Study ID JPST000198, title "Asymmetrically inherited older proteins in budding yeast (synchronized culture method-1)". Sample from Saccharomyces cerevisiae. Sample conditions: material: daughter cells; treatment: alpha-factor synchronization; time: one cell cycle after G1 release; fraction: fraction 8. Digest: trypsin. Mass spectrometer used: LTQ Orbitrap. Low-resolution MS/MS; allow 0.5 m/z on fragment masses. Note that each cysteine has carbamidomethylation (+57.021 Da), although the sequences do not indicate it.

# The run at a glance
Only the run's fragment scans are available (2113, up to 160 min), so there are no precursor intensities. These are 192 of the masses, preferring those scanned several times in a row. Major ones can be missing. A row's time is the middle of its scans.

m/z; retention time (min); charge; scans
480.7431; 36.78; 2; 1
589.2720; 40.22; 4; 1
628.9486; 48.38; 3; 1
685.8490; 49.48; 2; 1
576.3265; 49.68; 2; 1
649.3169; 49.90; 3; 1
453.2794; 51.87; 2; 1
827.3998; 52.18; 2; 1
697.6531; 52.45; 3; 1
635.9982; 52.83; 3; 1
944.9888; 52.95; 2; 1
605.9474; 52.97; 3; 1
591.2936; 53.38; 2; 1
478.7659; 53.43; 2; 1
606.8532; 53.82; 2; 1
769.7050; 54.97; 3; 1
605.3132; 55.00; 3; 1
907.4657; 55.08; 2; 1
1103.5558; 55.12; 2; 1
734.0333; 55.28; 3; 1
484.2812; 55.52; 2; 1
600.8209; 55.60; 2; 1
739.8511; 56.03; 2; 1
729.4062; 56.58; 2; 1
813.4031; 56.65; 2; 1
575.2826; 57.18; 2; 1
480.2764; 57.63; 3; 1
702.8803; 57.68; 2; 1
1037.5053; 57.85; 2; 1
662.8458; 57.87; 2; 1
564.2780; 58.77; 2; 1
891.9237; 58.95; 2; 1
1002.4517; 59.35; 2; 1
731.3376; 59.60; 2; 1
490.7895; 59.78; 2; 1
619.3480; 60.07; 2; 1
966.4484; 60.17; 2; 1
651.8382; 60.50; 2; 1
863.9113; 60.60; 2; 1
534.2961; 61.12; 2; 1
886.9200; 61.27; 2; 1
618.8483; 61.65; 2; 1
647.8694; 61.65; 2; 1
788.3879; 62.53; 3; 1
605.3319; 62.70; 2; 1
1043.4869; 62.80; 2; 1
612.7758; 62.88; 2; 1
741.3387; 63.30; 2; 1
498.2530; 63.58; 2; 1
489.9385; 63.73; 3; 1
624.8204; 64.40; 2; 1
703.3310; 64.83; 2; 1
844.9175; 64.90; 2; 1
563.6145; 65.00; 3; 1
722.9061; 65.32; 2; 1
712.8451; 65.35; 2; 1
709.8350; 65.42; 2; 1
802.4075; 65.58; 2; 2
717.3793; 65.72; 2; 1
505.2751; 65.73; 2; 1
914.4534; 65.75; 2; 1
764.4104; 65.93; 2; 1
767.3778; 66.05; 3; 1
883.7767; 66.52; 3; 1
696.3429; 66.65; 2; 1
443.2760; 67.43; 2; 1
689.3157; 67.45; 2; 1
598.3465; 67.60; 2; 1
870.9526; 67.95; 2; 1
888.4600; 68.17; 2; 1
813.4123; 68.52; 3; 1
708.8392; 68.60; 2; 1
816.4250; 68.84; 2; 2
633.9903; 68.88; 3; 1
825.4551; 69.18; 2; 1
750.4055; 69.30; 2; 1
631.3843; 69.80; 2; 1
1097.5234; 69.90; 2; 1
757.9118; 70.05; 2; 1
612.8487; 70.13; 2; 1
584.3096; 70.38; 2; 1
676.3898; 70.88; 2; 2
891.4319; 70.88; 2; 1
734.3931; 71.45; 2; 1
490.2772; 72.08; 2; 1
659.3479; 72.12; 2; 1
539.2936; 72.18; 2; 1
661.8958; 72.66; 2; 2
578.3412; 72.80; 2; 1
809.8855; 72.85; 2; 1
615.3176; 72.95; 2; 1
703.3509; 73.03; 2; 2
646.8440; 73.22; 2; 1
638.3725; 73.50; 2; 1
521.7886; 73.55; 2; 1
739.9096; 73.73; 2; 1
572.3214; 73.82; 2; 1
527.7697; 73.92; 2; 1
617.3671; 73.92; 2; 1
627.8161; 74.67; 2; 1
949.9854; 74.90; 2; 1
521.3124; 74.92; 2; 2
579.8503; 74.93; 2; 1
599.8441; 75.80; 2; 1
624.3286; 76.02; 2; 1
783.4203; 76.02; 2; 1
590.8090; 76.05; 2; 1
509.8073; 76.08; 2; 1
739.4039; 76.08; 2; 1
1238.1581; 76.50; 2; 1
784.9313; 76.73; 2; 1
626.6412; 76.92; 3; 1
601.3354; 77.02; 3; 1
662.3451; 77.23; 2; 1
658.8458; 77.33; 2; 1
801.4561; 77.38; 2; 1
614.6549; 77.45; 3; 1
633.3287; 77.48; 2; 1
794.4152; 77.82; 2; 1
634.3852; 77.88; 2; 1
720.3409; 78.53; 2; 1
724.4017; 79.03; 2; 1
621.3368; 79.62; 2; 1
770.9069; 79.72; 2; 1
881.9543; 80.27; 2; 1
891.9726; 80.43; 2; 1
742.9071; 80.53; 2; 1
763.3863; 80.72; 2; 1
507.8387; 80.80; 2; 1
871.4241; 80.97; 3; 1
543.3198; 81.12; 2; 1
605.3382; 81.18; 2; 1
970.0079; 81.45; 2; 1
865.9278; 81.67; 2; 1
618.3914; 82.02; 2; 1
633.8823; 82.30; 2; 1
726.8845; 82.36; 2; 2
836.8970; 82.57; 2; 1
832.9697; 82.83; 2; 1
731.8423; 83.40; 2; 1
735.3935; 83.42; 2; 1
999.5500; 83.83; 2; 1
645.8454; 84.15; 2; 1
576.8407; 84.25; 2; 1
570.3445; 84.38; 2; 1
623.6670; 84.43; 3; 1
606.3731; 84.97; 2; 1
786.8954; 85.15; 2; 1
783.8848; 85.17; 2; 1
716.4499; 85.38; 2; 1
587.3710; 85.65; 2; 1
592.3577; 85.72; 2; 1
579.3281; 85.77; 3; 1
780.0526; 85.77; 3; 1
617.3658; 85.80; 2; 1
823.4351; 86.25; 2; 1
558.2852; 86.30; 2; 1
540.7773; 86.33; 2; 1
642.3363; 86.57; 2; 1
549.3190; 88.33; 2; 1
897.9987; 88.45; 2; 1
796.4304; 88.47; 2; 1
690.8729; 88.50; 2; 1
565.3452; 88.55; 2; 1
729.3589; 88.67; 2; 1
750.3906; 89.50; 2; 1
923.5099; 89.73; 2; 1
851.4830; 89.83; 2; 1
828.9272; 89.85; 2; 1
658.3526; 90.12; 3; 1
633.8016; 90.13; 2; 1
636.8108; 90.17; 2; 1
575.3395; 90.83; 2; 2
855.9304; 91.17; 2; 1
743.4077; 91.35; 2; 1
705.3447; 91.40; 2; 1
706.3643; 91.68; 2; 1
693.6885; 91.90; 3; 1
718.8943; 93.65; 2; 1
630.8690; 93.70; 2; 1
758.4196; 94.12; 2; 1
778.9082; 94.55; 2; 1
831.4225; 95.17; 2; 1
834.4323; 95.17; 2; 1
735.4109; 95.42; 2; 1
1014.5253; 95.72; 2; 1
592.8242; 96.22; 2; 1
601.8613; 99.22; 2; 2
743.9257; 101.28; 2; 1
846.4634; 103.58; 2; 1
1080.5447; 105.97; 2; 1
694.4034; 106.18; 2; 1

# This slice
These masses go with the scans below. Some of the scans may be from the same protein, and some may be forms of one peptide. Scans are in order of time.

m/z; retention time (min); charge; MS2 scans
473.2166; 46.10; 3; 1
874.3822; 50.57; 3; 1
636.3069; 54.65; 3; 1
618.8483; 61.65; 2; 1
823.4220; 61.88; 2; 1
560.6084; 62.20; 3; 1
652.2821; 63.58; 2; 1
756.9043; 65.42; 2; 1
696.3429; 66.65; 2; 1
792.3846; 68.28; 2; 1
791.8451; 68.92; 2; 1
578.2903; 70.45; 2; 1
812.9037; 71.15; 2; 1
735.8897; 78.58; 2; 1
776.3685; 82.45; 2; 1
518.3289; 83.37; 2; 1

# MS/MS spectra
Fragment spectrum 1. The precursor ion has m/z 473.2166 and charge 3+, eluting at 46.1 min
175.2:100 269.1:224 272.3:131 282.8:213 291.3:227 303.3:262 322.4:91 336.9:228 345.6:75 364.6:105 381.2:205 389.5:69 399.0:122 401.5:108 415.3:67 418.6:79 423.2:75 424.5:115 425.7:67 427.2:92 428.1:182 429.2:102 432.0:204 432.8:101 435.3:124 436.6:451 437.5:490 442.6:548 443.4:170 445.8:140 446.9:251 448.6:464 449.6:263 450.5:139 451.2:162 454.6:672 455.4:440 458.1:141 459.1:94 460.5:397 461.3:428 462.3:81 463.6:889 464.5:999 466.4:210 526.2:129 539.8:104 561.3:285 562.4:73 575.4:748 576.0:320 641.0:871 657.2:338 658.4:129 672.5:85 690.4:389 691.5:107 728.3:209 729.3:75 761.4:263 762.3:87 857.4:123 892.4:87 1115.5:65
Assignments:
175.2,y1
269.1,b2
303.3,y2
345.6,y5^2
364.6,b6^2
381.2,y6^2
415.3,y3-NH3
446.9,y7^2
526.2,b4
539.8,y8^2
561.3,y4
562.4,y4 13C
575.4,y9^2
641.0,y10^2
657.2,b5
658.4,b5 13C
690.4,y5
691.5,y5 13C
728.3,b6
729.3,b6 13C
761.4,y6
762.3,y6 13C
857.4,b7
892.4,y7
1115.5,b9
Top hit: HMAWMAEEEKR (0.99)

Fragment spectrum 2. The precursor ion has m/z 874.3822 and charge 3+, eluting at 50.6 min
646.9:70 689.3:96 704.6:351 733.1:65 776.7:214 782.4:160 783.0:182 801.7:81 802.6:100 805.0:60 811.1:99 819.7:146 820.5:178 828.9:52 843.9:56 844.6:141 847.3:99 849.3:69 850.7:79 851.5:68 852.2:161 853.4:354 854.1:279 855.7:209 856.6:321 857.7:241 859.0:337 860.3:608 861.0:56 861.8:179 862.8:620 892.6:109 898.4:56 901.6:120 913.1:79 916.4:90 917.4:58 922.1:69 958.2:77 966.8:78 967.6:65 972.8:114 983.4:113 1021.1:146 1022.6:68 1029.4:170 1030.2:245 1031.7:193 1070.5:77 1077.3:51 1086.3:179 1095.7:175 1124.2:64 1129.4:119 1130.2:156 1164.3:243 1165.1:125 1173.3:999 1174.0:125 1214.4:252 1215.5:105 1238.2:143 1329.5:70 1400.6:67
Assignments:
646.9,b12^2
689.3,y6
704.6,b13^2
733.1,b14^2
776.7,b15^2 or y22-H2O^3
805.0,y15^2
853.4,y16^2
892.6,b17-H2O^2
898.4,b8-H2O
901.6,b17^2
916.4,b8
917.4,b8 13C
922.1,y17^2
966.8,b18^2
972.8,y18^2
983.4,y8
1029.4,y19^2
1031.7,b19^2
1070.5,y9
1086.3,y20^2 or b20-H2O^2
1095.7,b20^2
1124.2,b21^2
1129.4,y21^2
1173.3,y22^2
1214.4,y11
1215.5,y11 13C
1238.2,b23^2
1329.5,y12
1400.6,y13
Top hit: FESSINTHPHAADGSSYMEQGNNK (0.99)

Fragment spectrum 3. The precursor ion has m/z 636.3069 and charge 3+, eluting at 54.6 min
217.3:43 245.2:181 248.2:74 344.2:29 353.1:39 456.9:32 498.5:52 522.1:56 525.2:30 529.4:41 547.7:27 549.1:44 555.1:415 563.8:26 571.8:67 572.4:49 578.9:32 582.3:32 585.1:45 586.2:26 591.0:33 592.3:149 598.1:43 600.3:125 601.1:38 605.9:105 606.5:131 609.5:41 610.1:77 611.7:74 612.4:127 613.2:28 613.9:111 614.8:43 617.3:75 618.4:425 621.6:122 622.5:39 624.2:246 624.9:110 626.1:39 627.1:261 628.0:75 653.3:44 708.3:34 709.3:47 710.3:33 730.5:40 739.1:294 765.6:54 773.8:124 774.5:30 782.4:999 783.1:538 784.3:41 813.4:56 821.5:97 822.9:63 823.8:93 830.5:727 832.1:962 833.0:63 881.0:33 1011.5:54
Assignments:
245.2,b2
248.2,y2
344.2,b3
739.1,y12^2
773.8,y13-NH3^2 or y13-H2O^2
782.4,y13^2
821.5,b14-H2O^2
830.5,b14^2
832.1,y14^2
881.0,b15^2
Top hit: DEVSGNNLYVYYIETK (0.90)

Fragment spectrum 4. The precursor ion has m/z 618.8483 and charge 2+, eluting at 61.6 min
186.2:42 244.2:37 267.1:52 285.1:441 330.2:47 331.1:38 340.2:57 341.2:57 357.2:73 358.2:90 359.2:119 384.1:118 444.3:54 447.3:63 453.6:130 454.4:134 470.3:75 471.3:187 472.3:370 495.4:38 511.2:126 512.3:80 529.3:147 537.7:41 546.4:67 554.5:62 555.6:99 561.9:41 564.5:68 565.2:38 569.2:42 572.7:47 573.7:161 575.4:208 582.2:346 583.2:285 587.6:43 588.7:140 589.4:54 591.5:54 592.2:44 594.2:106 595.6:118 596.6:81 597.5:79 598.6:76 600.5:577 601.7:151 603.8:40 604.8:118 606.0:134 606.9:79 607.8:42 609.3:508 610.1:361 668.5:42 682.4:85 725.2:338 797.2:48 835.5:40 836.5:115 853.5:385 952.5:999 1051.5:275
Assignments:
186.2,b2
267.1,b3-H2O
285.1,b3
384.1,b4
561.9,y11^2
569.2,b6
610.1,p-H2O^2
682.4,b7
725.2,y7
836.5,y8-NH3
853.5,y8
952.5,y9
1051.5,y10
Top hit: NAVVQGIDSSLK(+6) (0.99)

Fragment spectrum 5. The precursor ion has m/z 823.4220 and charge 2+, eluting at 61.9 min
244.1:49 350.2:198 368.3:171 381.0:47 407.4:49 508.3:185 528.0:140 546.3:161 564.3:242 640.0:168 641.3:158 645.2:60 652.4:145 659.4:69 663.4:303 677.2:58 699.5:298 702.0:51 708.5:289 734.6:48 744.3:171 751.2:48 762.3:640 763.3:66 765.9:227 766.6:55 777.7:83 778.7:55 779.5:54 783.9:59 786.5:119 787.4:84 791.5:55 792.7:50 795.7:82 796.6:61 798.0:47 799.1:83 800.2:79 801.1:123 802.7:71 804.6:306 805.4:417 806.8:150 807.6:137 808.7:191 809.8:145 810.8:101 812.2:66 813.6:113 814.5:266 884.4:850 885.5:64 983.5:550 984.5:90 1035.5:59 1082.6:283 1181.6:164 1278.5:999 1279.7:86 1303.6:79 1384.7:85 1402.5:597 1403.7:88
Assignments:
244.1,y2
350.2,b3-H2O
368.3,b3
546.3,b5-H2O
564.3,b5
640.0,y12^2
645.2,b6-H2O
652.4,b12^2
663.4,b6
702.0,b13^2
708.5,y13^2
744.3,b7-H2O
762.3,b7
763.3,b7 13C
765.9,y14^2
814.5,p-H2O^2
884.4,y8
885.5,y8 13C
983.5,y9
984.5,y9 13C
1082.6,y10
1181.6,y11
1278.5,y12
1279.7,y12 13C
1303.6,b12
1384.7,b13-H2O
1402.5,b13
1403.7,b13 13C
Top hit: DDHPVVVPNCVAVPK (0.99)

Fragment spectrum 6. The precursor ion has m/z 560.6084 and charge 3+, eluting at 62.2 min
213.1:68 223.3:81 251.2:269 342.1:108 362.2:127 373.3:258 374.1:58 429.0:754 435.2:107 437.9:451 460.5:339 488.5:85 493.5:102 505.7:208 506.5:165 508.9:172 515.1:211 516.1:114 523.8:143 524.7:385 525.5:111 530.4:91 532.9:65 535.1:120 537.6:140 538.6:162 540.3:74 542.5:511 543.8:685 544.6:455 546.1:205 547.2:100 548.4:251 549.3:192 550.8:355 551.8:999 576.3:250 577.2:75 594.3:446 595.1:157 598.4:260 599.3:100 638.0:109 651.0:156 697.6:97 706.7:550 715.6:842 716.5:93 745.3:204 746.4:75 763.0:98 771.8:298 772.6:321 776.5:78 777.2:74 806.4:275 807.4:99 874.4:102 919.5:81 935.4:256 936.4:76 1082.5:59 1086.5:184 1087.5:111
Assignments:
251.2,b2
362.2,b3-H2O
373.3,y5^2
435.2,y3
437.9,y6^2
515.1,y12^3
532.9,b9-H2O^2
543.8,y8^2
576.3,b5-H2O
577.2,b5-H2O 13C
594.3,b5 or y9^2
598.4,y4
599.3,y4 13C
651.0,y10^2
715.6,y11^2
745.3,y5
746.4,y5 13C
763.0,y12-H2O^2
771.8,y12^2
806.4,b7
807.4,b7 13C
874.4,y6
935.4,b8
936.4,b8 13C
1082.5,b9
1086.5,y8
1087.5,y8 13C
Top hit: HLELTPDEFYCKK (0.99)

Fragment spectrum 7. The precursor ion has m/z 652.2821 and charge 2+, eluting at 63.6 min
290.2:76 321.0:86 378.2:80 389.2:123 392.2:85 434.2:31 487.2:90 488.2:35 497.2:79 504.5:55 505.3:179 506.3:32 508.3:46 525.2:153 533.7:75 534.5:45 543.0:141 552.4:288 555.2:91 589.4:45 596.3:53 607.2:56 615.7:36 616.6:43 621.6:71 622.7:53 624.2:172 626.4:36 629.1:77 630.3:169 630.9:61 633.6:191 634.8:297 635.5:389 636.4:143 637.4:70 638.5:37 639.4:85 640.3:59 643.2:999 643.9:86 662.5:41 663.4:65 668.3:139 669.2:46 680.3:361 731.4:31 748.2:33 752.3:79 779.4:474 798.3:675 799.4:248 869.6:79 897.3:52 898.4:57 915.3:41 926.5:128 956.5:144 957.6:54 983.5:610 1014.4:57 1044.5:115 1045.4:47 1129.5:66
Assignments:
290.2,y2
321.0,b2
378.2,b3
389.2,y3
497.2,a4
525.2,b4
552.4,y4
624.2,b5
643.2,p-H2O^2
663.4,y5-NH3
680.3,y5
752.3,b6
779.4,y6
897.3,b7-H2O
898.4,b7-NH3
915.3,b7
926.5,y7
983.5,y8
1014.4,b8
1129.5,b9
Top hit: CCGFVQYVDR (0.99)

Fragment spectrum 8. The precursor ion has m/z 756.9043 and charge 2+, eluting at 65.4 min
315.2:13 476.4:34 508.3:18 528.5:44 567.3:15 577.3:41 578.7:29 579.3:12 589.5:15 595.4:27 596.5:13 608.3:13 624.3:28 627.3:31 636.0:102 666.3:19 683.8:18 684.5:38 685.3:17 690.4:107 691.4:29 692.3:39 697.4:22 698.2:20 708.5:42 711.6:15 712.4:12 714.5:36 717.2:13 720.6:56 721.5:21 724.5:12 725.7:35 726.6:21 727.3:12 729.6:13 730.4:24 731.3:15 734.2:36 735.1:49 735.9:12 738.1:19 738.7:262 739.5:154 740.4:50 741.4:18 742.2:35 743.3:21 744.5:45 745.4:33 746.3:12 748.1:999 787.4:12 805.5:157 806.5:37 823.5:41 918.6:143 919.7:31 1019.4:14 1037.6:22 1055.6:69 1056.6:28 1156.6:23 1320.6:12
Assignments:
476.4,y4
528.5,y9^2
577.3,b5-H2O
595.4,b5
596.5,b5 13C
636.0,y11^2
690.4,y6 or b6-H2O
692.3,y12^2
708.5,b6
748.1,p-H2O^2
805.5,y7
823.5,b7
918.6,y8
919.7,y8 13C
1055.6,y9
1056.6,y9 13C
1156.6,y10
Top hit: EINTHLDTLSTLR (0.99)

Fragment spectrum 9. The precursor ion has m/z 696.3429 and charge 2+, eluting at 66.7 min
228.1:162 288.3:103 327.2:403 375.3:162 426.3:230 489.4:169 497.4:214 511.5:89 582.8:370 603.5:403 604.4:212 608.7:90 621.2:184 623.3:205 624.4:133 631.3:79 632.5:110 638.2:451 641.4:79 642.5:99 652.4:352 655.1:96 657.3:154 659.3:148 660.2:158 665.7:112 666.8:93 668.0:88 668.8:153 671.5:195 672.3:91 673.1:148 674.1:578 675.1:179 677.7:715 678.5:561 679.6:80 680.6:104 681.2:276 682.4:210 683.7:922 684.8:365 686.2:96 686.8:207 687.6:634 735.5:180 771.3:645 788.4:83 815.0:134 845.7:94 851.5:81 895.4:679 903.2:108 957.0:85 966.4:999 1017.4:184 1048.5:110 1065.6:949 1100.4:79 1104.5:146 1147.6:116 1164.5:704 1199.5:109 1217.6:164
Assignments:
228.1,b2
288.3,y2
327.2,b3
375.3,y3
426.3,b4
489.4,y4
497.4,b5
582.8,y10^2
604.4,y5
657.3,b6
687.6,p-H2O^2
735.5,y6
771.3,b7-NH3
788.4,b7
895.4,y7
966.4,y8
1017.4,b9
1048.5,y9-NH3
1065.6,y9
1104.5,b10
1147.6,y10-NH3
1164.5,y10
1199.5,b11-H2O
1217.6,b11
Top hit: NIVVACMDNSIR (0.99)

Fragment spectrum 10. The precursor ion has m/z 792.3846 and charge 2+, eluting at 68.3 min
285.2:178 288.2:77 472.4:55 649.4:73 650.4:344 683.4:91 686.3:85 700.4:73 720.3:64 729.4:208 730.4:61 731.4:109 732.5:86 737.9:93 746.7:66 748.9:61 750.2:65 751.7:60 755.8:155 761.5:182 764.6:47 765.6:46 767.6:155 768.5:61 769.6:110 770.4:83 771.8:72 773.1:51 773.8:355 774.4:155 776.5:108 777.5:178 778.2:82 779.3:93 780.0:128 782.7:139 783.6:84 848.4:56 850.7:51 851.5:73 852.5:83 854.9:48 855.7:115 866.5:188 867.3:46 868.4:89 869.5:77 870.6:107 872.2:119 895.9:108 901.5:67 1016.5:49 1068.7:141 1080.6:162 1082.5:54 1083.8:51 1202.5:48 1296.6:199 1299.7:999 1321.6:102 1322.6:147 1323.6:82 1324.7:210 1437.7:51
Assignments:
285.2,b2
288.2,y2
650.4,y11^2
683.4,b5
686.3,y6
773.8,y7
901.5,y8
1016.5,y9
1082.5,b9
1202.5,y10
1296.6,b11
1299.7,y11
Top hit: FHPWDQSPSVDLR (0.99)

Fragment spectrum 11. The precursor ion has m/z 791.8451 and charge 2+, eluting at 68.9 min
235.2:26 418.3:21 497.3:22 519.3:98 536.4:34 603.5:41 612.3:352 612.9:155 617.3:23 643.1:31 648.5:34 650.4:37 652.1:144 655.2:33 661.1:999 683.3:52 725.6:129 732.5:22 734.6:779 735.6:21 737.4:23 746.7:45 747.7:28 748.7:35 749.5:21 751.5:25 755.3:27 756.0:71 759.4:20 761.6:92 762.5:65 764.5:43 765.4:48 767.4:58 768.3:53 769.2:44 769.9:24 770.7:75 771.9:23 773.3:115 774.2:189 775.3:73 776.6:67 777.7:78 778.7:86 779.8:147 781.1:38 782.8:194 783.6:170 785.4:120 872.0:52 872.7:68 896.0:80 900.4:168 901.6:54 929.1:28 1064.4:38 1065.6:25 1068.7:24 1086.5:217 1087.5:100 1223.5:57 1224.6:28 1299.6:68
Assignments:
235.2,a2
418.3,y3
497.3,b4
519.3,y4
612.3,y9^2
652.1,y10-H2O^2
655.2,a5
661.1,y10^2
683.3,b5
725.6,y11-H2O^2
734.6,y11^2
767.4,y6-H2O
782.8,p-H2O^2
785.4,y6
900.4,y7
901.6,y7 13C
1064.4,b8
1065.6,b8 13C
1086.5,y8
1087.5,y8 13C
1223.5,y9
1224.6,y9 13C
Top hit: DFPHWDHETWGR (0.99)

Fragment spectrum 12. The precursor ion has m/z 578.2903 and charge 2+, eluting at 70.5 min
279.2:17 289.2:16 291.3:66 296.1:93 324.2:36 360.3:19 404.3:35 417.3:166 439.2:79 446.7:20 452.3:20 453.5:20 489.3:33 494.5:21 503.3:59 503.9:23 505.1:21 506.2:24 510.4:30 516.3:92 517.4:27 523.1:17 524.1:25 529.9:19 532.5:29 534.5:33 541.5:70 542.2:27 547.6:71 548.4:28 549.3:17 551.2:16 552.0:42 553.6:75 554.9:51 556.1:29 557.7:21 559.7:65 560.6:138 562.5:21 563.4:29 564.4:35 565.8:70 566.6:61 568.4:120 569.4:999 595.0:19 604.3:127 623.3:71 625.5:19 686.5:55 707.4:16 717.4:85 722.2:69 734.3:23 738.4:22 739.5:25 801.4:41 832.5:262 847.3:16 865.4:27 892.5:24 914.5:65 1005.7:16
Assignments:
291.3,y3
296.1,a2
324.2,b2
404.3,y4
439.2,b3
524.1,a4
569.4,p-H2O^2
604.3,y6
717.4,y7
734.3,b6-H2O
832.5,y8
865.4,b7
Top hit: CYDLSLIGSK (0.99)

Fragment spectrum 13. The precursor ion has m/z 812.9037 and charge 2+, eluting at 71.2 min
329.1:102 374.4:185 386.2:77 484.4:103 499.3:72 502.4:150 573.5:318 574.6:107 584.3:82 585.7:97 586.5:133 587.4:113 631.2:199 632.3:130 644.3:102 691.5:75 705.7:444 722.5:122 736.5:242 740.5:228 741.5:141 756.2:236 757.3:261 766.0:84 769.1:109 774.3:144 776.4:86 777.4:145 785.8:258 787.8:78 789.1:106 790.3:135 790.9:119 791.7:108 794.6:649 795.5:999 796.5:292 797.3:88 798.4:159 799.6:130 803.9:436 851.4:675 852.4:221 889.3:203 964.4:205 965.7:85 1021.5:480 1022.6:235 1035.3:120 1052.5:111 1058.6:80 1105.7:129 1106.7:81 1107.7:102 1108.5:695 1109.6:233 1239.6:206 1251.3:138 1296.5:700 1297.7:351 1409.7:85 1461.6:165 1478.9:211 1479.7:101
Assignments:
329.1,b3
374.4,y3
386.2,b4
484.4,y4-H2O
499.3,b5-H2O
502.4,y4
573.5,y5
574.6,y5 13C
644.3,b7-NH3
705.7,y13^2
736.5,y6
756.2,y14^2 or b8-H2O
757.3,b8-NH3
774.3,b8
803.9,p-H2O^2
851.4,y7
852.4,y7 13C
889.3,b9
964.4,y8
1021.5,y9
1022.6,y9 13C
1052.5,b10
1108.5,y10
1109.6,y10 13C
1239.6,y11
1296.5,y12
1297.7,y12 13C
1409.7,y13
1461.6,b14-NH3
1478.9,b14
1479.7,b14 13C
Top hit: NTIGMSGIDYAQNIK (0.99)

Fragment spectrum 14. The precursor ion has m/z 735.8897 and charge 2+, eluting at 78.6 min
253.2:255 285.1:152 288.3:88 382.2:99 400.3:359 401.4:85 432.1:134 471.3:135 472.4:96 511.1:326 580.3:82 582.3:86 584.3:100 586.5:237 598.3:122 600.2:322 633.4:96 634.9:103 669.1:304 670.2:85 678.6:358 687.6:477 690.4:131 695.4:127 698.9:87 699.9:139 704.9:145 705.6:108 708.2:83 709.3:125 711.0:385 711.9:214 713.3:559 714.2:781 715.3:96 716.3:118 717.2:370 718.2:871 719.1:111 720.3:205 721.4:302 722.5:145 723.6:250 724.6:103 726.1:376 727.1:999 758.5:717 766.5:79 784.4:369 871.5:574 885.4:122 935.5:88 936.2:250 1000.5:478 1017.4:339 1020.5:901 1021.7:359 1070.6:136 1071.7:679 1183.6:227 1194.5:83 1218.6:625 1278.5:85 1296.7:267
Assignments:
253.2,b2
288.3,y2
382.2,b3-H2O
400.3,b3
471.3,b4
582.3,b5-H2O
586.5,y5
600.2,b5
678.6,y12^2
687.6,y6
695.4,b6-H2O
713.3,b6
727.1,p-H2O^2
758.5,y7
766.5,b7-H2O
784.4,b7
871.5,y8
885.4,b8
1000.5,y9
1070.6,b10
1071.7,y10
1183.6,b11
1218.6,y11
1296.7,b12
Top hit: DHFAELATNAILR (0.99)

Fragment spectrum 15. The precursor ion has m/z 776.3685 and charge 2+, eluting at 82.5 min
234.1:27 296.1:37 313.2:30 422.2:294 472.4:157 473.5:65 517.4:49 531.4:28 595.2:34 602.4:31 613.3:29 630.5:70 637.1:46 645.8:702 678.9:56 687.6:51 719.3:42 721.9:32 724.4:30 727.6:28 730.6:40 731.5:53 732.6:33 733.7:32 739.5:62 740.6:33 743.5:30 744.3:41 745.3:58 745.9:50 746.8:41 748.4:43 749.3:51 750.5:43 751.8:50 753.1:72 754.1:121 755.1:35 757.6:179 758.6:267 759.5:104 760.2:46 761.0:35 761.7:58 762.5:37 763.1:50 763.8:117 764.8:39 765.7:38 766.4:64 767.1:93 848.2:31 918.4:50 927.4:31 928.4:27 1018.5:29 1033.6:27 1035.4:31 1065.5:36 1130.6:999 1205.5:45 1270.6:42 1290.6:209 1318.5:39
Assignments:
422.2,b3
517.4,y5
630.5,y6
645.8,y12^2
687.6,y7
758.6,y8
759.5,y8 13C
766.4,a6
767.1,p-H2O^2
1018.5,b9-NH3
1033.6,y10
1035.4,b9
1130.6,y11
1205.5,b11
1290.6,y12
Top hit: NFCPDCAGLGLLSK (0.99)

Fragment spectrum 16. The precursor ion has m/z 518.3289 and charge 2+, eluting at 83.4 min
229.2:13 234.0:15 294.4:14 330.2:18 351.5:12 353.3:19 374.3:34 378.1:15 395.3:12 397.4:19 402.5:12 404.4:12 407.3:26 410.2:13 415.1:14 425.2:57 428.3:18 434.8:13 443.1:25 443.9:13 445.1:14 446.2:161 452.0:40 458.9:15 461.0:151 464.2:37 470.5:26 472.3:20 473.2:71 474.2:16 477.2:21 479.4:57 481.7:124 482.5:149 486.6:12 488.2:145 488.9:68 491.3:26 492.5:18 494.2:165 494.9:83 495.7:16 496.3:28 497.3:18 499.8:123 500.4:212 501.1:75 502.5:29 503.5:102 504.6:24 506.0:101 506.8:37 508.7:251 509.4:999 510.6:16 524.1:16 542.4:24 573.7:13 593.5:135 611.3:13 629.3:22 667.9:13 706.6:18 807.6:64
Assignments:
407.3,y3
425.2,b4-H2O
443.1,b4
494.2,y4
509.4,p-H2O^2
542.4,b5
593.5,y5
629.3,b6
807.6,y7
Top hit: IDTIVSILR(+6) (0.99)

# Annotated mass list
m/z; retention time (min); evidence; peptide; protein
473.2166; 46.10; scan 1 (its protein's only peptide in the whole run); HMAWMAEEEKR; ANP1 (rests on one peptide)
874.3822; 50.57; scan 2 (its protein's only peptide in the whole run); FESSINTHPHAADGSSYMEQGNNK; SKI6 (rests on one peptide)
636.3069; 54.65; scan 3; DEVSGNNLYVYYIETK; TY1B-ER1 (or a close relative)
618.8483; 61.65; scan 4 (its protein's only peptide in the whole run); NAVVQGIDSSLK(+6); FRE1 (rests on one peptide)
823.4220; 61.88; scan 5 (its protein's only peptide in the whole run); DDHPVVVPNCVAVPK; ARP8 (rests on one peptide)
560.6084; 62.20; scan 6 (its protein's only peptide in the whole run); HLELTPDEFYCKK; ALT1 (rests on one peptide)
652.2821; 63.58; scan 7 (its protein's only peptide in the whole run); CCGFVQYVDR; NAM8 (rests on one peptide)
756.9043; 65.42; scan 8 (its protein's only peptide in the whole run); EINTHLDTLSTLR; COG1 (rests on one peptide)
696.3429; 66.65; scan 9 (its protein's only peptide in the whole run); NIVVACMDNSIR; CAC2 (rests on one peptide)
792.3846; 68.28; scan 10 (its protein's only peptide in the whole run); FHPWDQSPSVDLR; MSS51 (rests on one peptide)
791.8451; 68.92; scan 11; DFPHWDHETWGR; AAH1
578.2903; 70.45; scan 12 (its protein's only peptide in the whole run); CYDLSLIGSK; IPI3 (rests on one peptide)
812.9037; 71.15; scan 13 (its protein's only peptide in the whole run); NTIGMSGIDYAQNIK; TSC11 (rests on one peptide)
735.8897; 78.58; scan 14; DHFAELATNAILR; CCT2
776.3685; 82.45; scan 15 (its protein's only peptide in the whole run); NFCPDCAGLGLLSK; XDJ1 (rests on one peptide)
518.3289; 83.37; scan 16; IDTIVSILR(+6); SEY1